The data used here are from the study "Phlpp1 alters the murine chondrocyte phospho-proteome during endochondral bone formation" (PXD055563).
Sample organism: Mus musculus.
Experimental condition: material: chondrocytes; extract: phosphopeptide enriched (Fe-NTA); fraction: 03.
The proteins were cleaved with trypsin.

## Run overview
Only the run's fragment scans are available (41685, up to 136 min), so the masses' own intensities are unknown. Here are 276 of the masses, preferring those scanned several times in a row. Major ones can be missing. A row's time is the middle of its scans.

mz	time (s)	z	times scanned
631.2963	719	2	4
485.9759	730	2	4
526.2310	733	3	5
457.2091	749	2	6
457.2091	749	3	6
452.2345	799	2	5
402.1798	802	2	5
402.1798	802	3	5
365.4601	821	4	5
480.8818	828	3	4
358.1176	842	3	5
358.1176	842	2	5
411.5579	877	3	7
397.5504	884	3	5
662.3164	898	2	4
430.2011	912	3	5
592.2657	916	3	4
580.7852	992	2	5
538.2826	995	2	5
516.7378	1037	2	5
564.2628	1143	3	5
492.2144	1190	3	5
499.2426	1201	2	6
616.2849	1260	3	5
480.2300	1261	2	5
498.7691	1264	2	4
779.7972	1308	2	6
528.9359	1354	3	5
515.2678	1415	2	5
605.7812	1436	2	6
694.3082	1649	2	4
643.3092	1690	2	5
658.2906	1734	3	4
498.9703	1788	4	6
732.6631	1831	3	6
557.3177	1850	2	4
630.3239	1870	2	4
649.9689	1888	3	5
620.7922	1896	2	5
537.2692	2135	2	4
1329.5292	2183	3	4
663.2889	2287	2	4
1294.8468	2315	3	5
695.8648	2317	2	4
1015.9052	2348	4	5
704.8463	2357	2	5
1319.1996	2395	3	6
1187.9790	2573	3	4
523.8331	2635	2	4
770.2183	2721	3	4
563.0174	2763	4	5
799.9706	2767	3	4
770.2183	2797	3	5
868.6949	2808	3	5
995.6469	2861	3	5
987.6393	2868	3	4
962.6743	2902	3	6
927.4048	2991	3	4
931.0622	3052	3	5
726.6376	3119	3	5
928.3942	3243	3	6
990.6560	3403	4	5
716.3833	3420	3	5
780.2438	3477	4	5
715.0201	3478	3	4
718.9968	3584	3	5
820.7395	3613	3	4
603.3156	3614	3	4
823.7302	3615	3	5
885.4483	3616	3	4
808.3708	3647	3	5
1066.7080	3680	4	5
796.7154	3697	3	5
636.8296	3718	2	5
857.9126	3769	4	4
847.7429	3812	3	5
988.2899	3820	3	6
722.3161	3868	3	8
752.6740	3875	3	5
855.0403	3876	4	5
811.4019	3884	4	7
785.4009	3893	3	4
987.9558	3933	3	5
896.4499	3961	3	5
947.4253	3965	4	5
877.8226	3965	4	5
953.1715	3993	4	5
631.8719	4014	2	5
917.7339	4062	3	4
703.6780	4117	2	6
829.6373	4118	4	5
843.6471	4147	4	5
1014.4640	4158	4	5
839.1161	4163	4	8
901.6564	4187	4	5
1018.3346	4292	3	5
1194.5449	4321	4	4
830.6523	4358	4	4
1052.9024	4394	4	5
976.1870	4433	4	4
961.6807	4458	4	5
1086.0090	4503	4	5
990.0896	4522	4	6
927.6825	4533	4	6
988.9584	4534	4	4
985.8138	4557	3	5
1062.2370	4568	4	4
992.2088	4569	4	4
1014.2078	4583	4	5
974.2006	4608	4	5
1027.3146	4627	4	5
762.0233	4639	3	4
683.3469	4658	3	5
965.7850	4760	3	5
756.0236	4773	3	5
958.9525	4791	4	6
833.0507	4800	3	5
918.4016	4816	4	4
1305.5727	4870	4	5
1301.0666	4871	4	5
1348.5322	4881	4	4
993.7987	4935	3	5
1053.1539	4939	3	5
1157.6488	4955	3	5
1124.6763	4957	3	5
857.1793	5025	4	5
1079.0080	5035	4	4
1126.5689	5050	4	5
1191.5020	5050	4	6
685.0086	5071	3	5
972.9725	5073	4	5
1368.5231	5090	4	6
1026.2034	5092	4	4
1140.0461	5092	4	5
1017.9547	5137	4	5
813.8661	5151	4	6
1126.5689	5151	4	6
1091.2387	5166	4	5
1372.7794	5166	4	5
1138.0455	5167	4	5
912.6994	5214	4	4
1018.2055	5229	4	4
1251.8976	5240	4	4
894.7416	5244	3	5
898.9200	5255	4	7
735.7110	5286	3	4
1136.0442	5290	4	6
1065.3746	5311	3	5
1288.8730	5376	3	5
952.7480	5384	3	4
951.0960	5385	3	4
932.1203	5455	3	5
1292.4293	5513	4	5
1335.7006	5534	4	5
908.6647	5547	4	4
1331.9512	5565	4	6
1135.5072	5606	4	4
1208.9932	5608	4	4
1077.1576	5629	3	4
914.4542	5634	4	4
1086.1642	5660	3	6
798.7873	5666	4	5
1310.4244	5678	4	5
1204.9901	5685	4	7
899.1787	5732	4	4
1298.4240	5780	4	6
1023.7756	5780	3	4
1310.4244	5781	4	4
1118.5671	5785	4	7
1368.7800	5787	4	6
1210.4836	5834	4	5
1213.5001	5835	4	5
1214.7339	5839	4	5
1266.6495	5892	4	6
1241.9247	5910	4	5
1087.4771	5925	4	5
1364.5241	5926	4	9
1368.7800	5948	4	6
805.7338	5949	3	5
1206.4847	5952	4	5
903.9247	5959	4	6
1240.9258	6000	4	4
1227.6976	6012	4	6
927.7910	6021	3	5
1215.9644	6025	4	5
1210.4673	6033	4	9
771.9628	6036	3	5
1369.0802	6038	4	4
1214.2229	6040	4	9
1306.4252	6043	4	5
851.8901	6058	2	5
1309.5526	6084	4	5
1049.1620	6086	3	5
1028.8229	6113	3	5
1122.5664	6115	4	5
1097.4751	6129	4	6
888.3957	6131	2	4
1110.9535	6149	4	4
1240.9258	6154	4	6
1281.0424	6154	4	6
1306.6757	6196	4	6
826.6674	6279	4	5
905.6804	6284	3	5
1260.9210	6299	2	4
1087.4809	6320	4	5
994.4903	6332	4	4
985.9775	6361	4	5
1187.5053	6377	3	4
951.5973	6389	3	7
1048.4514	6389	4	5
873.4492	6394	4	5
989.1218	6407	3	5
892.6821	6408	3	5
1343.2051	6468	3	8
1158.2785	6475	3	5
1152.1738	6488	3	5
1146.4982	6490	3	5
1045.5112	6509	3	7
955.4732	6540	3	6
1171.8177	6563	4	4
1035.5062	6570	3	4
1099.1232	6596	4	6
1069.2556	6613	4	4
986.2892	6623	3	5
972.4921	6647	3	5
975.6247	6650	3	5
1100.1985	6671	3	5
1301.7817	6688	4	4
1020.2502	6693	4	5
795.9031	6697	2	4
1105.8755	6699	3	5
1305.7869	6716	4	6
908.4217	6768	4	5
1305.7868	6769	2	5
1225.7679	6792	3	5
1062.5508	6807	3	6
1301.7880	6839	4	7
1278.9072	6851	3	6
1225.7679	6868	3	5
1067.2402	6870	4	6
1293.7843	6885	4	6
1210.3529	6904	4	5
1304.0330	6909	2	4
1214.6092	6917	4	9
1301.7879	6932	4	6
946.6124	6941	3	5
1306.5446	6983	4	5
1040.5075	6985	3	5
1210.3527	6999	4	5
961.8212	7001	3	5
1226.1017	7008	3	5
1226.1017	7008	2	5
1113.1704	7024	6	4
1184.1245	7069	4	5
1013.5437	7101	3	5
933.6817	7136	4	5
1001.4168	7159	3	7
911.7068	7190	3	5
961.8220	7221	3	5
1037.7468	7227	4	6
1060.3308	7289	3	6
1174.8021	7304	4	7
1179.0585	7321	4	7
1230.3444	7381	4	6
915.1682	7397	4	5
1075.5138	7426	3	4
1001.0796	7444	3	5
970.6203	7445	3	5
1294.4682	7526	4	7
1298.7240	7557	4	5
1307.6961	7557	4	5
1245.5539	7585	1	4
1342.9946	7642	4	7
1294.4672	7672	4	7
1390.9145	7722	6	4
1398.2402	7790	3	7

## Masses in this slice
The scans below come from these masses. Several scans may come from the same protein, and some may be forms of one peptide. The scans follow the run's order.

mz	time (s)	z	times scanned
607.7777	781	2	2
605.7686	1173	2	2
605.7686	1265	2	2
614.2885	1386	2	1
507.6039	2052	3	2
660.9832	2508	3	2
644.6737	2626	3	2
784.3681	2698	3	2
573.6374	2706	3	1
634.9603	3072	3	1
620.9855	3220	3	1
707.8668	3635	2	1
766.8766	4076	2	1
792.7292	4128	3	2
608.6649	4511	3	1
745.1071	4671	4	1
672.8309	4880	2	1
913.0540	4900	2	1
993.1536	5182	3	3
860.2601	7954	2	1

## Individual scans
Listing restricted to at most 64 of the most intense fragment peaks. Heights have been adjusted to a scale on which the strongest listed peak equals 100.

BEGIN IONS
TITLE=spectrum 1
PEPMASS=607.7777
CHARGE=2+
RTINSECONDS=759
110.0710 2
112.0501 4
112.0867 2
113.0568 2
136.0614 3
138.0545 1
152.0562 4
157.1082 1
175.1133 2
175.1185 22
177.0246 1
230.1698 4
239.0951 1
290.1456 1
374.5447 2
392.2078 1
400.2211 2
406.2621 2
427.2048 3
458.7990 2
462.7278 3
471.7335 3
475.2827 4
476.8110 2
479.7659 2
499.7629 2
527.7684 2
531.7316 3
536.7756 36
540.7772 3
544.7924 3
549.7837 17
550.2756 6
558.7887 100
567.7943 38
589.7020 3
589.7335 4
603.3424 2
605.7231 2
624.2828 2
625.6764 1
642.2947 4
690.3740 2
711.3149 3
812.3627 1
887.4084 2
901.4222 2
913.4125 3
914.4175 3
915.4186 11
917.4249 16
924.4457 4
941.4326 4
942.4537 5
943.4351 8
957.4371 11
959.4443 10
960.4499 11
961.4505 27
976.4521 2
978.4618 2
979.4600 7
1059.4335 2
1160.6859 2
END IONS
Peak identities: 175.1185 -> y1, 290.1456 -> y2, 427.2048 -> y3, 642.2947 -> y5, 406.2621 -> b1, 157.1082 -> y1-H2O, 624.2828 -> y5-H2O, 711.3149 -> y6-H3PO4, 475.2827 -> b2-H3PO4, 603.3424 -> b3-H3PO4, 690.3740 -> b4-H3PO4, 942.4537 -> b6-H3PO4, 471.7335 -> b6-H3PO4++, 558.7887 -> p-H3PO4++, 110.0710 -> H immonium, 112.0867 -> R-NH3 immonium
Proposed peptides: {"(+304.21)-TS(+79.97)QSHDR": "90%", "(+304.21)-TSQS(+79.97)HDR": "10%"}
These differ only in where the modification sits.

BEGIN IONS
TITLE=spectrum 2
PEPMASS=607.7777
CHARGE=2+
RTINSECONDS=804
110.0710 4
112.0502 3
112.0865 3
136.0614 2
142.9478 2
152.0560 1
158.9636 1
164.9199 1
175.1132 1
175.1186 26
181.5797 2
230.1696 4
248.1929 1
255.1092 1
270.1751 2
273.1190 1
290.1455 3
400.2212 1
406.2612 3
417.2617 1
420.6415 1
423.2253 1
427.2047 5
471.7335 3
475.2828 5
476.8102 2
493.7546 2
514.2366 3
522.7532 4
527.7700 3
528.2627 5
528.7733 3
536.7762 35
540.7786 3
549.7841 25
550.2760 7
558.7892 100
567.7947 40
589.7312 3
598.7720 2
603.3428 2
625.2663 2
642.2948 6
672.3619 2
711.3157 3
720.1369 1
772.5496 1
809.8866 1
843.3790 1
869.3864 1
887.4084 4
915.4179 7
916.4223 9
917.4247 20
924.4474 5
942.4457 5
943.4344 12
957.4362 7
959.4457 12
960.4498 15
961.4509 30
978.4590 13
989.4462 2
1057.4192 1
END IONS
Same precursor as scan 1. Recurring here: scan 1's b1, y1, y2, y3 and y5.
Peak identities: 175.1186 -> y1, 290.1455 -> y2, 427.2047 -> y3, 514.2366 -> y4, 642.2948 -> y5, 406.2612 -> b1, 273.1190 -> y2-NH3, 625.2663 -> y5-NH3, 711.3157 -> y6-H3PO4, 475.2828 -> b2-H3PO4, 603.3428 -> b3-H3PO4, 471.7335 -> b6-H3PO4++, 558.7892 -> p-H3PO4++, 598.7720 -> p-H2O++, 110.0710 -> H immonium, 112.0865 -> R-NH3 immonium
Proposed peptides: {"(+304.21)-TS(+79.97)QSHDR": "98%"}

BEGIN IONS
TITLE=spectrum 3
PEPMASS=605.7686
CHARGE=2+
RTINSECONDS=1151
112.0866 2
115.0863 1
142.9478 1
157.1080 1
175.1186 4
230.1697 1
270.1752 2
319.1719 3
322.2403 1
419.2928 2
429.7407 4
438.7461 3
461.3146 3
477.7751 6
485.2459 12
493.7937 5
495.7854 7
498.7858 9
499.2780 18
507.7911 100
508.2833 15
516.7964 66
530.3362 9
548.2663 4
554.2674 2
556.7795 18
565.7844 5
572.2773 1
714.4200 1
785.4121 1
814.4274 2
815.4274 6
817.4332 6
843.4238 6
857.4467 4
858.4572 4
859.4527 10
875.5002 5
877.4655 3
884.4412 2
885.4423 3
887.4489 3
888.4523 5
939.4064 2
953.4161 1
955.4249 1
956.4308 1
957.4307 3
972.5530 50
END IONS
Peak identities: 175.1186 -> y1, 319.1719 -> y3, 461.3146 -> b1, 157.1080 -> y1-H2O, 485.2459 -> y5-H3PO4, 530.3362 -> b2-H3PO4, 556.7795 -> p-H3PO4++, 112.0866 -> R-NH3 immonium
Proposed peptides: {"(+304.21)-RS(+79.97)PS(+79.97)GSR": "60%", "(+304.21)-RS(+79.97)PSGS(+79.97)R": "30%"}
These differ only in where the modification sits.

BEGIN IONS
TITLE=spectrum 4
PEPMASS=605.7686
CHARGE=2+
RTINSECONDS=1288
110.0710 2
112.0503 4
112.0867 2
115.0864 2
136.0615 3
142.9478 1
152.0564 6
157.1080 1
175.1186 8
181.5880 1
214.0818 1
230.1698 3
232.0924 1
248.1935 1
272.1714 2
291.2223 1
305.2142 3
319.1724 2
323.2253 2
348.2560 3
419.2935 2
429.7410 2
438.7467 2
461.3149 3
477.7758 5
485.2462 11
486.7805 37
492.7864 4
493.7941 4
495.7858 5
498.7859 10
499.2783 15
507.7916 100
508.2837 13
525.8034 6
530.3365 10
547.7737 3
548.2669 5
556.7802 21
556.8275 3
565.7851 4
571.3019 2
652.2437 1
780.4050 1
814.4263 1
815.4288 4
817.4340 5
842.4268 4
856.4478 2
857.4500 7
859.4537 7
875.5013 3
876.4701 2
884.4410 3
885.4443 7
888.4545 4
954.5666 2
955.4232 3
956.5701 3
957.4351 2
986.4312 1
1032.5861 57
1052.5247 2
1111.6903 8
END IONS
Peak identities: 175.1186 -> y1, 319.1724 -> y3, 461.3149 -> b1, 157.1080 -> y1-H2O, 485.2462 -> y5-H3PO4, 652.2437 -> y6-H3PO4, 530.3365 -> b2-H3PO4, 556.7802 -> p-H3PO4++, 112.0867 -> R-NH3 immonium, 305.2142 -> intact tag
Proposed peptides: {"(+304.21)-RS(+79.97)PS(+79.97)GSR": "85%"}

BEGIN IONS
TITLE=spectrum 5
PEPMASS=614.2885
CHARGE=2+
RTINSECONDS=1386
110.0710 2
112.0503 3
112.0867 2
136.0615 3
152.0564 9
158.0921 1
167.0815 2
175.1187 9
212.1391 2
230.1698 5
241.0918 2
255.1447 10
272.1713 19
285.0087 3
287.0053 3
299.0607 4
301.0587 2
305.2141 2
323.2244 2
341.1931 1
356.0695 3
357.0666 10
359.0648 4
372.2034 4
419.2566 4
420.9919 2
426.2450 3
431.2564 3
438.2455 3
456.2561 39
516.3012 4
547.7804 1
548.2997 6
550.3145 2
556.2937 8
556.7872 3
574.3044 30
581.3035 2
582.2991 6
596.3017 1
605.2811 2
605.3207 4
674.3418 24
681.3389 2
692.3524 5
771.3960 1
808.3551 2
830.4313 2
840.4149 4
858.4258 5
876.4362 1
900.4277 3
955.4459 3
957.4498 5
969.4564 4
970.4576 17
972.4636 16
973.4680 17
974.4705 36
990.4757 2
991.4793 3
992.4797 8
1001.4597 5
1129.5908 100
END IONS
Peak identities: 175.1187 -> y1, 272.1713 -> y2, 456.2561 -> y4, 419.2566 -> b1, 548.2997 -> b2, 605.3207 -> b3, 158.0921 -> y1-NH3, 255.1447 -> y2-NH3, 341.1931 -> y3-H2O, 438.2455 -> y4-H2O, 582.2991 -> y6-H3PO4, 674.3418 -> b4-H3PO4, 771.3960 -> b5-H3PO4, 858.4258 -> b6-H3PO4, 605.2811 -> p-H2O++, 112.0867 -> R-NH3 immonium, 305.2141 -> intact tag
Proposed peptides: {"(+304.21)-NEGS(+79.97)PSPR": "70%", "(+304.21)-NEGSPS(+79.97)PR": "30%"}
These differ only in where the modification sits.

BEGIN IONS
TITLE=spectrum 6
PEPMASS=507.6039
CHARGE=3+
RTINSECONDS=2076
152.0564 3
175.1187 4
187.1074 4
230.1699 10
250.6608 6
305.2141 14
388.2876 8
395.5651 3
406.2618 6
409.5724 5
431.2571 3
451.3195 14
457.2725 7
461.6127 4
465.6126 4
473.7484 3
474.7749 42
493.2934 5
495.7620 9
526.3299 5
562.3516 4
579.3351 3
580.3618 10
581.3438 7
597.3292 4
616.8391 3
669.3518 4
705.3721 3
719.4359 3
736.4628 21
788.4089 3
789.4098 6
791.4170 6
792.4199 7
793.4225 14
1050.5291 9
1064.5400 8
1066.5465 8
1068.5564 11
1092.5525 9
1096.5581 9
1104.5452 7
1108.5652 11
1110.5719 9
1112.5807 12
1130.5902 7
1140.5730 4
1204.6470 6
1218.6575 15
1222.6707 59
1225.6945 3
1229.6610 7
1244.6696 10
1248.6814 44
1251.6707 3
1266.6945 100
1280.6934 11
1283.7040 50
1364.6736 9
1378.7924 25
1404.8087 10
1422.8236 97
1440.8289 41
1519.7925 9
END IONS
Peak identities: 451.3195 -> y1, 580.3618 -> y2, 736.4628 -> y3, 474.7749 -> y5++, 406.2618 -> b1, 562.3516 -> y2-H2O, 719.4359 -> y3-NH3, 305.2141 -> intact tag
Proposed peptides: {"(+304.21)-TS(+79.97)PDREK(+304.21)": "90%"}

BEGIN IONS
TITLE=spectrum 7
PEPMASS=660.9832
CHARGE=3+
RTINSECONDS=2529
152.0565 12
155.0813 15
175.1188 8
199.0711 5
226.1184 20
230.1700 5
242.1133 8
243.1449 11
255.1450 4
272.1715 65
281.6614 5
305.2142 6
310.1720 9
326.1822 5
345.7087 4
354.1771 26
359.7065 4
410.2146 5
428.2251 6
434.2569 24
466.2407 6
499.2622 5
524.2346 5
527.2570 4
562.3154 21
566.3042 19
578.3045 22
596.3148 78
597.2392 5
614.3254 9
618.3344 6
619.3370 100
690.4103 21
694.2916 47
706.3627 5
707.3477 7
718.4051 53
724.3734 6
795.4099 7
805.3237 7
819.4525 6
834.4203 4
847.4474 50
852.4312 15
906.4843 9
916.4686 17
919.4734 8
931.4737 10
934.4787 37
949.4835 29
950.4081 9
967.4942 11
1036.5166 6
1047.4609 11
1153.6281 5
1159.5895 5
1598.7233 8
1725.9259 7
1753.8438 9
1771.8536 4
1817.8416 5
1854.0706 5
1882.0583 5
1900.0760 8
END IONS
Peak identities: 175.1188 -> y1, 272.1715 -> y2, 597.2392 -> y5, 694.2916 -> y6, 950.4081 -> y9, 1047.4609 -> y10, 524.2346 -> y10++, 434.2569 -> b1, 562.3154 -> b2, 619.3370 -> b3, 718.4051 -> b4, 847.4474 -> b5, 934.4787 -> b6, 1159.5895 -> b9, 255.1450 -> y2-NH3, 428.2251 -> y4-H3PO4, 499.2622 -> y5-H3PO4, 596.3148 -> y6-H3PO4, 724.3734 -> y7-H3PO4, 805.3237 -> y7-NH3, 795.4099 -> y8-H3PO4, 852.4312 -> y9-H3PO4, 949.4835 -> y10-H3PO4, 1036.5166 -> y11-H3PO4, 916.4686 -> b6-H2O, 690.4103 -> a4, 819.4525 -> a5, 906.4843 -> a6, 155.0813 -> int. PG, 226.1184 -> int. QP, 242.1133 -> int. SPG, 354.1771 -> int. PGAQ, 305.2142 -> intact tag
Proposed peptides: {"(+304.21)-EQGVESPGAQPASS(+79.97)PR": "95%", "(+304.21)-EQGVESPGAQPAS(+79.97)SPR": "5%"}
These differ only in where the modification sits.

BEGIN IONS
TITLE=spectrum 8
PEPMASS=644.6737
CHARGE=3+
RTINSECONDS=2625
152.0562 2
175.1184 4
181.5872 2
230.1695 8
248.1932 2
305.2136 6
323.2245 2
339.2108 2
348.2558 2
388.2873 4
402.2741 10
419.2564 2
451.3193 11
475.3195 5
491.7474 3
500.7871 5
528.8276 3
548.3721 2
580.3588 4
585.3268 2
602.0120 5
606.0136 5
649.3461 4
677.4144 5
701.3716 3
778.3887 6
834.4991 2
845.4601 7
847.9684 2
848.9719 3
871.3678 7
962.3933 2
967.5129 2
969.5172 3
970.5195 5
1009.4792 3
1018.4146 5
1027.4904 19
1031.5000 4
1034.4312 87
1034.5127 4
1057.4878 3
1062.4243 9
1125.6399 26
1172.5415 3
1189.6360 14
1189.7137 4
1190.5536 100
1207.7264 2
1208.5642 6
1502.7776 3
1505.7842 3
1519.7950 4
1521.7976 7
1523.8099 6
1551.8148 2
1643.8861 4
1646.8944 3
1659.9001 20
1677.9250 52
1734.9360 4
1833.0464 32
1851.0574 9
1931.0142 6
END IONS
Peak identities: 451.3193 -> y1, 402.2741 -> y4++, 419.2564 -> b1, 649.3461 -> b3, 778.3887 -> b4, 528.8276 -> y7-H3PO4++, 1031.5000 -> b7-H3PO4, 305.2136 -> intact tag
Proposed peptides: {"(+304.21)-NTEEPSS(+79.97)PVRK(+304.21)": "70%", "(+304.21)-NTEEPS(+79.97)SPVRK(+304.21)": "15%"}
These differ only in where the modification sits.

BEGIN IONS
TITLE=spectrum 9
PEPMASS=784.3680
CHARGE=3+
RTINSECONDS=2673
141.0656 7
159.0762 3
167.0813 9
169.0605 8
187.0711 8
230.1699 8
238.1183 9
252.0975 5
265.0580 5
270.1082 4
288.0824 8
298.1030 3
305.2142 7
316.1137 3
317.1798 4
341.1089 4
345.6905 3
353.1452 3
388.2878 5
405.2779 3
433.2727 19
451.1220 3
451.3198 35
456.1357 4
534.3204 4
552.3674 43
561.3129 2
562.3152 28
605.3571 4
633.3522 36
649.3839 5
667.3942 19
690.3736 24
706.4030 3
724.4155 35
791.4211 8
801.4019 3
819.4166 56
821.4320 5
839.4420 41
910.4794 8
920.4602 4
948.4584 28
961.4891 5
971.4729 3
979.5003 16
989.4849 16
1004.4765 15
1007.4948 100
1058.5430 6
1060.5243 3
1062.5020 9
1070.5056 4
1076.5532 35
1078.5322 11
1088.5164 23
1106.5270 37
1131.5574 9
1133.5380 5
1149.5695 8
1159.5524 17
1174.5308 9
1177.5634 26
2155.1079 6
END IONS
Peak identities: 451.3198 -> y1, 552.3674 -> y2, 667.3942 -> y3, 724.4155 -> y4, 839.4420 -> y5, 910.4794 -> y6, 1174.5308 -> y8, 433.2727 -> b1, 562.3152 -> b2, 633.3522 -> b3, 690.3736 -> b4, 819.4166 -> b5, 948.4584 -> b6, 1106.5270 -> b8, 1177.5634 -> b9, 649.3839 -> y3-H2O, 706.4030 -> y4-H2O, 821.4320 -> y5-H2O, 979.5003 -> y7-H3PO4, 1076.5532 -> y8-H3PO4, 801.4019 -> b5-H2O, 1088.5164 -> b8-H2O, 1159.5524 -> b9-H2O, 405.2779 -> a1, 534.3204 -> a2, 605.3571 -> a3, 791.4211 -> a5, 920.4602 -> a6, 1078.5322 -> a8, 1149.5695 -> a9, 141.0656 -> int. GT-H2O, 159.0762 -> int. GT, 169.0605 -> int. GE-H2O, 187.0711 -> int. GE, 265.0580 -> int. PS(+79.97), 288.0824 -> int. N(+0.98)GD, 298.1030 -> int. GEE-H2O, 316.1137 -> int. GEE, 451.1220 -> int. PS(+79.97)AN(+0.98), 305.2142 -> intact tag
Proposed peptides: {"(+304.21)-QEAGEEGTAPS(+79.97)AN(+0.98)GDTK(+304.21)": "90%"}

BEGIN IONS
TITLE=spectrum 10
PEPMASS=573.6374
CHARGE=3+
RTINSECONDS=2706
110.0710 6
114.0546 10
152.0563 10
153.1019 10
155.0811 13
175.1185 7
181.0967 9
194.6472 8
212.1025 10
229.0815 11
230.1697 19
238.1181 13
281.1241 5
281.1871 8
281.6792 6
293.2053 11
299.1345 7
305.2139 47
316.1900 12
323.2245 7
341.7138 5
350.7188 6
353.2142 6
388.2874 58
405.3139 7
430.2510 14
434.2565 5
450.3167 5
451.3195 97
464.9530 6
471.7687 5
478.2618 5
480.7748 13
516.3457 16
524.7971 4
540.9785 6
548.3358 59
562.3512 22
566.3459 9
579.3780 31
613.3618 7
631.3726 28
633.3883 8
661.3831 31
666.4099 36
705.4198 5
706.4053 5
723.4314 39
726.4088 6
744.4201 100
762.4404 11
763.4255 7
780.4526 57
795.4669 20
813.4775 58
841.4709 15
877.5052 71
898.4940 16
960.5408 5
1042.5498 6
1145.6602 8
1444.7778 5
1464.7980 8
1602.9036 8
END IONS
Peak identities: 451.3195 -> y1, 579.3780 -> y2, 666.4099 -> y3, 723.4314 -> y4, 780.4526 -> y5, 877.5052 -> y6, 114.0546 -> b1, 229.0815 -> b2, 661.3831 -> b3, 562.3512 -> y2-NH3, 281.6792 -> y2-NH3++, 705.4198 -> y4-H2O, 706.4053 -> y4-NH3, 353.2142 -> y4-H2O++, 762.4404 -> y5-H2O, 763.4255 -> y5-NH3, 430.2510 -> y6-H2O++, 960.5408 -> y7-H3PO4, 480.7748 -> y7-H3PO4++, 744.4201 -> b4-H3PO4, 841.4709 -> b5-H3PO4, 898.4940 -> b6-H3PO4, 478.2618 -> b7-H3PO4++, 1042.5498 -> b8-H3PO4, 633.3883 -> a3, 540.9785 -> p-H3PO4+++, 155.0811 -> int. PG, 212.1025 -> int. PGG, 299.1345 -> int. PGGS, 548.3358 -> int. DK(+304.21), 305.2139 -> intact tag
Proposed peptides: {"(+42.01)-ADK(+304.21)T(+79.97)PGGSQK(+304.21)": "99%"}

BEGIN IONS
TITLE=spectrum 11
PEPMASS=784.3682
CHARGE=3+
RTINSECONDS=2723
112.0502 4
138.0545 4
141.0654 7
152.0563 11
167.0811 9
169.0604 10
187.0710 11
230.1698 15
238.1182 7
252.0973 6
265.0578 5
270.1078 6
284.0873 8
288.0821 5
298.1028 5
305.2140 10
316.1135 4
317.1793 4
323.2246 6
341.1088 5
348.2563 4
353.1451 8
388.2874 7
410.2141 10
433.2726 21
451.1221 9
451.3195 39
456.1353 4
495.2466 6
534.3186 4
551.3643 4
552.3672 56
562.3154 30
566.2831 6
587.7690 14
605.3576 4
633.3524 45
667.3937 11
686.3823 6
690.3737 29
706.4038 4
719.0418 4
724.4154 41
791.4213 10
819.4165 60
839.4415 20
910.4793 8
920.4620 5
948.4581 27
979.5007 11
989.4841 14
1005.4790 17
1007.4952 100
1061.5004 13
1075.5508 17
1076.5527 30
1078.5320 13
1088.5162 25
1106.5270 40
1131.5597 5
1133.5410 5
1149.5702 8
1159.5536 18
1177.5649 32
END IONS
Same precursor as scan 9. Recurring here: that scan's b8, b9, y1, y2, y3, y4, y5 and y6.
Peak identities: 451.3195 -> y1, 552.3672 -> y2, 667.3937 -> y3, 724.4154 -> y4, 839.4415 -> y5, 910.4793 -> y6, 587.7690 -> y8++, 433.2726 -> b1, 562.3154 -> b2, 633.3524 -> b3, 690.3737 -> b4, 819.4165 -> b5, 948.4581 -> b6, 1005.4790 -> b7, 1106.5270 -> b8, 1177.5649 -> b9, 706.4038 -> y4-H2O, 979.5007 -> y7-H3PO4, 1076.5527 -> y8-H3PO4, 1088.5162 -> b8-H2O, 1159.5536 -> b9-H2O, 534.3186 -> a2, 605.3576 -> a3, 791.4213 -> a5, 920.4620 -> a6, 1078.5320 -> a8, 1149.5702 -> a9, 169.0604 -> int. GE-H2O, 187.0710 -> int. GE, 265.0578 -> int. PS(+79.97), 288.0821 -> int. N(+0.98)GD, 298.1028 -> int. GEE-H2O, 316.1135 -> int. GEE, 451.1221 -> int. PS(+79.97)AN(+0.98), 305.2140 -> intact tag
Proposed peptides: {"(+304.21)-QEAGEEGTAPS(+79.97)AN(+0.98)GDTK(+304.21)": "90%"}

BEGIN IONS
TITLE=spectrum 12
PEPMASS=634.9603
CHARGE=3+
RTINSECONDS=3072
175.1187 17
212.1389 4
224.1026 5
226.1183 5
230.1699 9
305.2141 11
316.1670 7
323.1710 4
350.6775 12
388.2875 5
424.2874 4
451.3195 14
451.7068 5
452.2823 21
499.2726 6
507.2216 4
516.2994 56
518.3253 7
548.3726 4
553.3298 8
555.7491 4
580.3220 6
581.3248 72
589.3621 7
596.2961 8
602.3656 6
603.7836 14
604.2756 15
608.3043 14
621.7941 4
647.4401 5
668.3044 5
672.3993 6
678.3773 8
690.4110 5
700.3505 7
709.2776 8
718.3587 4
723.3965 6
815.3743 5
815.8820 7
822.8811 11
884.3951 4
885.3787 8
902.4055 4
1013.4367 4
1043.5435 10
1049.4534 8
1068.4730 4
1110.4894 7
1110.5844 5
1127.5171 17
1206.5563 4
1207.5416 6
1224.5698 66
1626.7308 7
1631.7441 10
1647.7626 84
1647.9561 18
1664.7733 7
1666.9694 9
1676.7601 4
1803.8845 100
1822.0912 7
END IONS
Peak identities: 175.1187 -> y1, 516.2994 -> y4, 316.1670 -> y5++, 452.2823 -> b1, 581.3248 -> b2, 678.3773 -> b3, 499.2726 -> y4-NH3, 700.3505 -> y6-H3PO4, 350.6775 -> y6-H3PO4++, 815.3743 -> y7-H3PO4, 902.4055 -> y8-H3PO4, 451.7068 -> y8-H3PO4++, 1127.5171 -> y10-H3PO4, 1224.5698 -> y11-H3PO4, 424.2874 -> a1, 553.3298 -> a2, 323.1710 -> int. PPQ, 305.2141 -> intact tag
Proposed peptides: {"(+304.21)-FEPPQSDS(+79.97)DGQRR": "90%", "(+304.21)-FEPPQS(+79.97)DSDGQRR": "10%"}
These differ only in where the modification sits.

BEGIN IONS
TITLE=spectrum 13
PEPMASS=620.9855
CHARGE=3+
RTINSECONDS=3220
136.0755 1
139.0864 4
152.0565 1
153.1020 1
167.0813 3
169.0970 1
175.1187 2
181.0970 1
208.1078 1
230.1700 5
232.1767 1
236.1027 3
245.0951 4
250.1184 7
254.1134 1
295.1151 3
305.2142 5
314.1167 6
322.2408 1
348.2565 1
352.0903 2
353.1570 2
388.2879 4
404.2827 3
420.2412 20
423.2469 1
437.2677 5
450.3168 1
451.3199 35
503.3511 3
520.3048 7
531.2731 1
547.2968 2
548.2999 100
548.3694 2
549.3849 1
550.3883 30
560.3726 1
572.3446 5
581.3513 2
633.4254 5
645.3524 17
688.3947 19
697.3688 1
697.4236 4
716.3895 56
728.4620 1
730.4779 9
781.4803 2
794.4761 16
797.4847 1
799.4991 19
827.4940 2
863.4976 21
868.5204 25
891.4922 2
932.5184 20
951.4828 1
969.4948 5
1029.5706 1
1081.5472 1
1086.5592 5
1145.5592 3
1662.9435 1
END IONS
Peak identities: 451.3199 -> y1, 550.3883 -> y2, 697.4236 -> y3, 794.4761 -> y4, 1145.5592 -> y7, 420.2412 -> b1, 548.2999 -> b2, 645.3524 -> b3, 716.3895 -> b4, 633.4254 -> y3-CH4SO, 730.4779 -> y4-CH4SO, 863.4976 -> y5-H3PO4, 531.2731 -> b2-NH3, 969.4948 -> b7-H3PO4, 520.3048 -> a2, 688.3947 -> a4, 169.0970 -> int. PA, 245.0951 -> int. PM(+15.99), 352.0903 -> int. PSS(+79.97), 305.2142 -> intact tag
Proposed peptides: {"(+304.21)-DQPAPSS(+79.97)PM(+15.99)VK(+304.21)": "90%", "(+304.21)-DQPAPS(+79.97)SPM(+15.99)VK(+304.21)": "10%"}
These differ only in where the modification sits.

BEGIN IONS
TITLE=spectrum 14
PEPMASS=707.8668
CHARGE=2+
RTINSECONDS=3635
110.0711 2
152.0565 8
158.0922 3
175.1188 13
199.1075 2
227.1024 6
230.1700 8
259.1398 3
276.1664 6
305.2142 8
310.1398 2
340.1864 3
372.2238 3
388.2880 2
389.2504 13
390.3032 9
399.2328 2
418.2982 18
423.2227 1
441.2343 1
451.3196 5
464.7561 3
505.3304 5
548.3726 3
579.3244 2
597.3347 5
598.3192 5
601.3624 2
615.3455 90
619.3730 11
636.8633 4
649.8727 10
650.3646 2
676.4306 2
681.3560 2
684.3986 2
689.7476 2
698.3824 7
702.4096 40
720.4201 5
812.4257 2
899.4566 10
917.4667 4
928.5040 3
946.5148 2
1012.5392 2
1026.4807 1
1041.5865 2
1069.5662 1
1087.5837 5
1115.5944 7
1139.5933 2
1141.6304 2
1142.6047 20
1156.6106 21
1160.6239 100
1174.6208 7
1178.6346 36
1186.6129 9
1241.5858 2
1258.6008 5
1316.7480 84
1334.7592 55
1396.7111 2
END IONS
Peak identities: 175.1188 -> y1, 276.1664 -> y2, 389.2504 -> y3, 615.3455 -> y5, 418.2982 -> b1, 505.3304 -> b2, 619.3730 -> b3, 1026.4807 -> b6, 158.0922 -> y1-NH3, 259.1398 -> y2-NH3, 372.2238 -> y3-NH3, 597.3347 -> y5-H2O, 598.3192 -> y5-NH3, 698.3824 -> y6-H3PO4, 812.4257 -> y7-H3PO4, 899.4566 -> y8-H3PO4, 601.3624 -> b3-H2O, 702.4096 -> b4-H3PO4, 928.5040 -> b6-H3PO4, 1041.5865 -> b7-H3PO4, 390.3032 -> a1, 340.1864 -> int. PEL, 441.2343 -> int. PELT, 305.2142 -> intact tag
Proposed peptides: {"(+304.21)-ISNT(+79.97)PELTR": "99%"}

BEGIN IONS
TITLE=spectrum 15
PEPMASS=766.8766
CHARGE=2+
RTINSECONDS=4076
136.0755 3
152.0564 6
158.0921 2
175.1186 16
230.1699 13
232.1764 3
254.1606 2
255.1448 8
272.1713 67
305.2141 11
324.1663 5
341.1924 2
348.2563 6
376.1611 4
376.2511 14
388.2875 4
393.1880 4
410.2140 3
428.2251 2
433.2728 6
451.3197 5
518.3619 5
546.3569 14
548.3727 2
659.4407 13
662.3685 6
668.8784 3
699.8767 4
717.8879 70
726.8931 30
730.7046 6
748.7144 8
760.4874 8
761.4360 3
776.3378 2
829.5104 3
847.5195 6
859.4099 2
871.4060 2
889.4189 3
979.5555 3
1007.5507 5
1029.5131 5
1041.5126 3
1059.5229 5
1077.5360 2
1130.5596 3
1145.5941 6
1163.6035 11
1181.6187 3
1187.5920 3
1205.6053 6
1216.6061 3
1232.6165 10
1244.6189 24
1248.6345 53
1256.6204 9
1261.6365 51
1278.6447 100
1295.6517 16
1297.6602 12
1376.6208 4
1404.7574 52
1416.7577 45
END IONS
Peak identities: 175.1186 -> y1, 272.1713 -> y2, 376.2511 -> b1, 433.2728 -> b2, 546.3569 -> b3, 659.4407 -> b4, 760.4874 -> b5, 847.5195 -> b6, 1007.5507 -> b7, 158.0921 -> y1-NH3, 254.1606 -> y2-H2O, 255.1448 -> y2-NH3, 341.1924 -> y3-H3PO4, 428.2251 -> y4-H3PO4, 776.3378 -> y7-H3PO4, 889.4189 -> y8-H3PO4, 1059.5229 -> y10-H3PO4, 829.5104 -> b6-H2O, 1163.6035 -> b9-H3PO4, 348.2563 -> a1, 518.3619 -> a3, 979.5555 -> a7, 717.8879 -> p-H3PO4++, 305.2141 -> intact tag
Proposed peptides: {"(+304.21)-AGLLTSC(+57.02)SS(+79.97)PR": "95%"}

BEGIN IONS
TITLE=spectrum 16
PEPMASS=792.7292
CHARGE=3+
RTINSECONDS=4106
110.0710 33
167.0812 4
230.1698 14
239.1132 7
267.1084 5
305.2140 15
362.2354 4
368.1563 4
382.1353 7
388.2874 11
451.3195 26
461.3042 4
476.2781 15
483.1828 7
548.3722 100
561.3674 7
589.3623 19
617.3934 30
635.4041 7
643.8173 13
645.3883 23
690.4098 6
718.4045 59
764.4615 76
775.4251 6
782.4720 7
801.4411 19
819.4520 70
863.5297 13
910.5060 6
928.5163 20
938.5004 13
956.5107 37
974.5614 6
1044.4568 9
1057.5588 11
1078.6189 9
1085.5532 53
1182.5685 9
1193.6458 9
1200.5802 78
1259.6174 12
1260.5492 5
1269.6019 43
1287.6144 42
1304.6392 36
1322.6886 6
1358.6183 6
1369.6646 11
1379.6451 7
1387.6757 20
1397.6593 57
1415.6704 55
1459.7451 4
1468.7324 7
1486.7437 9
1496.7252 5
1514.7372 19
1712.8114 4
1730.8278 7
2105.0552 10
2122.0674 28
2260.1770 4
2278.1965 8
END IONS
Peak identities: 451.3195 -> y1, 548.3722 -> y2, 362.2354 -> b1, 476.2781 -> b2, 589.3623 -> b3, 718.4045 -> b4, 819.4520 -> b5, 956.5107 -> b6, 1085.5532 -> b7, 1200.5802 -> b8, 1287.6144 -> b9, 1415.6704 -> b10, 1514.7372 -> b11, 617.3934 -> y3-H3PO4, 764.4615 -> y4-H3PO4, 863.5297 -> y5-H3PO4, 1078.6189 -> y7-H3PO4, 1193.6458 -> y8-H3PO4, 1322.6886 -> y9-H3PO4, 1459.7451 -> y10-H3PO4, 801.4411 -> b5-H2O, 938.5004 -> b6-H2O, 1182.5685 -> b8-H2O, 1269.6019 -> b9-H2O, 1397.6593 -> b10-H2O, 1496.7252 -> b11-H2O, 1730.8278 -> b13-H3PO4, 561.3674 -> a3, 690.4098 -> a4, 928.5163 -> a6, 1057.5588 -> a7, 1259.6174 -> a9, 1387.6757 -> a10, 1486.7437 -> a11, 239.1132 -> int. TH, 267.1084 -> int. HE, 368.1563 -> int. ETH, 382.1353 -> int. HED, 483.1828 -> int. THED, 110.0710 -> H immonium, 305.2140 -> intact tag
Proposed peptides: {"(+304.21)-GNLETHEDSQVFS(+79.97)PK(+304.21)": "99%"}

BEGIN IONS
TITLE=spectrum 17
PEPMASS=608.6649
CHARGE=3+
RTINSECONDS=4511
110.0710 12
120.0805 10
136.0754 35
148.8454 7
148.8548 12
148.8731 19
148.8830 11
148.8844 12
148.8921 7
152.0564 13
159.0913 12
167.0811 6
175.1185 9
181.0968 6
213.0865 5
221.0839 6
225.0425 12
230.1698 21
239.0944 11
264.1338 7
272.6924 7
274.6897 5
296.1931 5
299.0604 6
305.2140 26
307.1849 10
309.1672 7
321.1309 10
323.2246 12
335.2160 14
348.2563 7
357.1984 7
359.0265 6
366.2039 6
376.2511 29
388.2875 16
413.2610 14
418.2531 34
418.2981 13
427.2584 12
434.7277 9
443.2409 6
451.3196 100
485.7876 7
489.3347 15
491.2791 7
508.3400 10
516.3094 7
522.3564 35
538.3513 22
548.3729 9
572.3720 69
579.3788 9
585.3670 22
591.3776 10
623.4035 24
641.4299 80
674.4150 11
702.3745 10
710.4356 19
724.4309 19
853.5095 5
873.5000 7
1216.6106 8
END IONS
Peak identities: 451.3196 -> y1, 522.3564 -> y2, 623.4035 -> y3, 710.4356 -> y4, 873.5000 -> y5, 376.2511 -> b1, 489.3347 -> b2, 572.3720 -> b3-H3PO4, 853.5095 -> b6-H3PO4, 348.2563 -> a1, 136.0754 -> Y immonium, 305.2140 -> intact tag
Proposed peptides: {"(+304.21)-ALT(+79.97)PPSYSTAK(+304.21)": "99%"}

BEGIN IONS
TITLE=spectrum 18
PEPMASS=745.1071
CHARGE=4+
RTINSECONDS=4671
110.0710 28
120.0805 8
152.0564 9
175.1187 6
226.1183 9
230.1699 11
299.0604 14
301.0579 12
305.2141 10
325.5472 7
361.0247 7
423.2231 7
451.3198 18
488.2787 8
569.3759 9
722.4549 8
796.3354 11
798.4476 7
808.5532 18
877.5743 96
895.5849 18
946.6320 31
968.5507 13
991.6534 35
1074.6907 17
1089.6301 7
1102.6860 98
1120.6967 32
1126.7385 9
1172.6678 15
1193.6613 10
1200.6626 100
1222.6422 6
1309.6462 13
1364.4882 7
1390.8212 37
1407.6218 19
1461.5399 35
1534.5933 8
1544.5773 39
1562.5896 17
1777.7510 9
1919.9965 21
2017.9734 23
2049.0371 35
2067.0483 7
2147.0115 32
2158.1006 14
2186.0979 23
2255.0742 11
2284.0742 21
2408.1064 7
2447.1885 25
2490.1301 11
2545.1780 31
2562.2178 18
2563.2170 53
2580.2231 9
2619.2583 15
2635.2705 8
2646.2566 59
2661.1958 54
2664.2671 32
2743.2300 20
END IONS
Peak identities: no assignments
Proposed peptides: no confident match

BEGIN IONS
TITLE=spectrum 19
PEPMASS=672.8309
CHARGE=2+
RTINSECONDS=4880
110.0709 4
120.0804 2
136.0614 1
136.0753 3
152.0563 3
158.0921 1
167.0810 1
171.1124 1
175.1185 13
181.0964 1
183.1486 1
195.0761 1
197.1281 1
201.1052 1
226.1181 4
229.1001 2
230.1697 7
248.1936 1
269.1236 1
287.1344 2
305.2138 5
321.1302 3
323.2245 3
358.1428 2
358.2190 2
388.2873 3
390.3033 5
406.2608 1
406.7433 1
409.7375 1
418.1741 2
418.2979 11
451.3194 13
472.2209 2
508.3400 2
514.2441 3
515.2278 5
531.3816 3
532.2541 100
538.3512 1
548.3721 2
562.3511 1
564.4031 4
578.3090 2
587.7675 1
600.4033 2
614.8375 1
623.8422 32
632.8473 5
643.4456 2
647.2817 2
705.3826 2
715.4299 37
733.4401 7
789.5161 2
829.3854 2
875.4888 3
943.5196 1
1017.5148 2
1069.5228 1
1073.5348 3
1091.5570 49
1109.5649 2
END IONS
Peak identities: 175.1185 -> y1, 532.2541 -> y4, 647.2817 -> y5, 418.2979 -> b1, 531.3816 -> b2, 158.0921 -> y1-NH3, 287.1344 -> y2-NH3, 418.1741 -> y3-NH3, 514.2441 -> y4-H2O, 515.2278 -> y4-NH3, 829.3854 -> y7-H3PO4, 600.4033 -> b3-H3PO4, 715.4299 -> b4-H3PO4, 943.5196 -> b6-H3PO4, 390.3033 -> a1, 623.8422 -> p-H3PO4++, 201.1052 -> int. PM-CO, 229.1001 -> int. PM, 358.1428 -> int. PME, 305.2138 -> intact tag
Proposed peptides: {"(+304.21)-LIS(+79.97)DPMER": "99%"}

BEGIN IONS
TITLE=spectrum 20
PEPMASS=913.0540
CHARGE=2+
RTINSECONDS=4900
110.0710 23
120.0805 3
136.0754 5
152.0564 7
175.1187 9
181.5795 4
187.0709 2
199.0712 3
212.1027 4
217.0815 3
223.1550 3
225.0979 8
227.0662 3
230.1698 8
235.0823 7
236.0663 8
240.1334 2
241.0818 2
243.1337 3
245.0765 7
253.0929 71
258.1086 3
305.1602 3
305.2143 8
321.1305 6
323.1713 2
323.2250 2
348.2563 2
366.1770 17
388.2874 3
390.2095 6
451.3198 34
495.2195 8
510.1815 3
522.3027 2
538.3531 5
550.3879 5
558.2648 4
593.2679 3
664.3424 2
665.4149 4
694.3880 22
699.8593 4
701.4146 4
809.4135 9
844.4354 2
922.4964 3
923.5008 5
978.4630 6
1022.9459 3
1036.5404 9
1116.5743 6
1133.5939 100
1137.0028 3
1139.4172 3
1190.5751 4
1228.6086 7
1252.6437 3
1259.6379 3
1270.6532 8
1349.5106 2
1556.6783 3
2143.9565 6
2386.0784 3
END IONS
Peak identities: no assignments
Proposed peptides: no reliable match

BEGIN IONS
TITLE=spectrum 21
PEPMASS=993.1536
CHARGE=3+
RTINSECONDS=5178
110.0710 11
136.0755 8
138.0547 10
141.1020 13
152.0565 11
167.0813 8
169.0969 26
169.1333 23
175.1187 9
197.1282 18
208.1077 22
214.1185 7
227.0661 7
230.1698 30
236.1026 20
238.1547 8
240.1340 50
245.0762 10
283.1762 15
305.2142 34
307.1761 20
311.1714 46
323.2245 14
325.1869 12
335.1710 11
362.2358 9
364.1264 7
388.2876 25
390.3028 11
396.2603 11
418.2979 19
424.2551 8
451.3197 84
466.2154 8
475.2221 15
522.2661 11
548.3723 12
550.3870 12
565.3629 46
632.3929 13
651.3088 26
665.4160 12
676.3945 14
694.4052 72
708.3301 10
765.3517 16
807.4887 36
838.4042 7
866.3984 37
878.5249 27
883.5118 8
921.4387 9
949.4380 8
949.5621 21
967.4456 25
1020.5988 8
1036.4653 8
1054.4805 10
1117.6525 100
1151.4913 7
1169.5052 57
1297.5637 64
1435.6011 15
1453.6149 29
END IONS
Peak identities: 451.3197 -> y1, 565.3629 -> y2, 694.4052 -> y3, 807.4887 -> y4, 878.5249 -> y5, 949.5621 -> y6, 1020.5988 -> y7, 1117.6525 -> y8, 362.2358 -> b1, 522.2661 -> b2, 651.3088 -> b3, 708.3301 -> b4, 765.3517 -> b5, 866.3984 -> b6, 967.4456 -> b7, 1054.4805 -> b8, 1169.5052 -> b9, 1297.5637 -> b10, 676.3945 -> y3-H2O, 949.4380 -> b7-H2O, 1036.4653 -> b8-H2O, 1151.4913 -> b9-H2O, 1453.6149 -> b12-H3PO4, 838.4042 -> a6, 141.1020 -> int. PA-CO, 169.0969 -> int. PA, 169.1333 -> int. PV-CO, 197.1282 -> int. PV, 214.1185 -> int. AAA, 240.1340 -> int. PAA, 311.1714 -> int. PAAA, 364.1264 -> int. S(+79.97)PV, 424.2551 -> int. PAAAI, 305.2142 -> intact tag
Proposed peptides: {"(+304.21)-GC(+57.02)EGGTTSDQSS(+79.97)PVLPAAAIENK(+304.21)": "90%", "(+304.21)-GC(+57.02)EGGTTSDQS(+79.97)SPVLPAAAIENK(+304.21)": "10%"}
These differ only in where the modification sits.

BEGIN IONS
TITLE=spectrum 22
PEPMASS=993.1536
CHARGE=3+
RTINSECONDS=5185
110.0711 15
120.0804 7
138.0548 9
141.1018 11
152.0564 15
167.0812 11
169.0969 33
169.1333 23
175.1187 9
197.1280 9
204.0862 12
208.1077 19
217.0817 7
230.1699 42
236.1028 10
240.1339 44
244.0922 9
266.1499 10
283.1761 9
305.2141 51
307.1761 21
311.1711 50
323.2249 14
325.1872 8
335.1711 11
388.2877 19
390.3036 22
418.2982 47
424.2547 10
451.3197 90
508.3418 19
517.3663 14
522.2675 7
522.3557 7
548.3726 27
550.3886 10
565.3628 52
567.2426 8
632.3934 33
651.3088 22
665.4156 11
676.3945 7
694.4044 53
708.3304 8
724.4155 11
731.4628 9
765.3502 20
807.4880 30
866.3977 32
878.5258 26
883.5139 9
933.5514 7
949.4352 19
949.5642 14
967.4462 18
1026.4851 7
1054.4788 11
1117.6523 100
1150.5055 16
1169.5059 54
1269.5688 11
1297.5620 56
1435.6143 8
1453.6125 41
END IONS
Same precursor as scan 21 and at about the same time. Recurring here: scan 21's b10, y1, y2, y3, y4, y5, y6 and y8.
Peak identities: 451.3197 -> y1, 565.3628 -> y2, 694.4044 -> y3, 807.4880 -> y4, 878.5258 -> y5, 949.5642 -> y6, 1117.6523 -> y8, 522.2675 -> b2, 651.3088 -> b3, 708.3304 -> b4, 765.3502 -> b5, 866.3977 -> b6, 967.4462 -> b7, 1054.4788 -> b8, 1169.5059 -> b9, 1297.5620 -> b10, 676.3945 -> y3-H2O, 949.4352 -> b7-H2O, 1453.6125 -> b12-H3PO4, 1026.4851 -> a8, 1269.5688 -> a10, 141.1018 -> int. PA-CO, 169.0969 -> int. PA, 169.1333 -> int. PV-CO, 197.1280 -> int. PV, 240.1339 -> int. PAA, 244.0922 -> int. DQ, 311.1711 -> int. PAAA, 424.2547 -> int. PAAAI, 305.2141 -> intact tag
Proposed peptides: {"(+304.21)-GC(+57.02)EGGTTSDQSS(+79.97)PVLPAAAIENK(+304.21)": "90%", "(+304.21)-GC(+57.02)EGGTTSDQS(+79.97)SPVLPAAAIENK(+304.21)": "10%"}
These differ only in where the modification sits.

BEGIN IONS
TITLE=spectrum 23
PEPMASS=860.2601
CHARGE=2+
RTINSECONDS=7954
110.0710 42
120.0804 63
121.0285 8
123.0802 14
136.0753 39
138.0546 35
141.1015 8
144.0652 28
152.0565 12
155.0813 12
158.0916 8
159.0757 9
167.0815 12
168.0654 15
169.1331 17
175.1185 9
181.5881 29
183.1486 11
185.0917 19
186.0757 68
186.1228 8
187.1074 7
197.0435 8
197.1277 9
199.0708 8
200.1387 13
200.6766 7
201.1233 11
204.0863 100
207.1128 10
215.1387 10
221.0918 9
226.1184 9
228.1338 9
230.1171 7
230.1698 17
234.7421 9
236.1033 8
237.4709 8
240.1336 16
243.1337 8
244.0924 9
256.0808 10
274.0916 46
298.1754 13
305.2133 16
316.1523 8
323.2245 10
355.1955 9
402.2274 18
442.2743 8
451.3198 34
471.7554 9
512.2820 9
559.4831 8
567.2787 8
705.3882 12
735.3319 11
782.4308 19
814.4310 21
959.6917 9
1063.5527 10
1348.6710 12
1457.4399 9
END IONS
Peak identities: no assignments
Proposed peptides: not identified

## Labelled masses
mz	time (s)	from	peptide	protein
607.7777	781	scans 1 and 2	(+304.21)-TS(+79.97)QSHDR	Zc3h13
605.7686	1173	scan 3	(+304.21)-RS(+79.97)PS(+79.97)GSR (site uncertain)	U2surp (or a close relative)
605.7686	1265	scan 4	(+304.21)-RS(+79.97)PS(+79.97)GSR	U2surp (or a close relative)
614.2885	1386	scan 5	(+304.21)-NEGS(+79.97)PSPR (site uncertain)	Zc3h13
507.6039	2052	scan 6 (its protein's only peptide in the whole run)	(+304.21)-TS(+79.97)PDREK(+304.21)	Rsrc2 (rests on one peptide)
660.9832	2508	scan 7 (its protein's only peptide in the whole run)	(+304.21)-EQGVESPGAQPASS(+79.97)PR (site uncertain)	Txlna (rests on one peptide)
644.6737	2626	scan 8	(+304.21)-NTEEPSS(+79.97)PVRK(+304.21) (site uncertain)	Zc3h13
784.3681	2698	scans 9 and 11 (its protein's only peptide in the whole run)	(+304.21)-QEAGEEGTAPS(+79.97)AN(+0.98)GDTK(+304.21)	Hmgn3 (rests on one peptide)
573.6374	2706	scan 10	(+42.01)-ADK(+304.21)T(+79.97)PGGSQK(+304.21)	U2surp
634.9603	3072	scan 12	(+304.21)-FEPPQSDS(+79.97)DGQRR (site uncertain)	U2surp
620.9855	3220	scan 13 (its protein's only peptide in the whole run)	(+304.21)-DQPAPSS(+79.97)PM(+15.99)VK(+304.21) (site uncertain)	Chtf18 (rests on one peptide)
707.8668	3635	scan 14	(+304.21)-ISNT(+79.97)PELTR	Brca1
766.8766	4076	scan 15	(+304.21)-AGLLTSC(+57.02)SS(+79.97)PR	Brca1
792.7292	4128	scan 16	(+304.21)-GNLETHEDSQVFS(+79.97)PK(+304.21)	Zc3h13
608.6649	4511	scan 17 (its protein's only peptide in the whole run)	(+304.21)-ALT(+79.97)PPSYSTAK(+304.21)	Fign (rests on one peptide)
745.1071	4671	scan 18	not assigned	-
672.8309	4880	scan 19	(+304.21)-LIS(+79.97)DPMER	Zc3h13
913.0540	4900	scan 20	not assigned	-
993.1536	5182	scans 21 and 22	(+304.21)-GC(+57.02)EGGTTSDQSS(+79.97)PVLPAAAIENK(+304.21) (site uncertain)	Akap13
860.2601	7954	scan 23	not assigned	-

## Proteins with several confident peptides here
- Scans 1, 2, 5, 8, 16 and 19: 5 peptides of Zinc finger CCCH domain-containing protein 13 (Zc3h13, E9Q784). These scans cover residues 104-114, 405-411, 904-911, 1057-1071 and 1425-1432 of its 1729 residues.
- Scans 3, 4, 10 and 12: 3 peptides of U2 snRNP-associated SURP motif-containing protein (U2surp, Q6NV83). These scans cover residues 2-11, 231-243 and 984-990 of its 1029 residues. 1 of the peptides could also come from a close relative.
- Scans 14 and 15: 2 peptides of Breast cancer type 1 susceptibility protein homolog (Brca1, P48754). These scans cover residues 698-708 and 1196-1204 of its 1812 residues.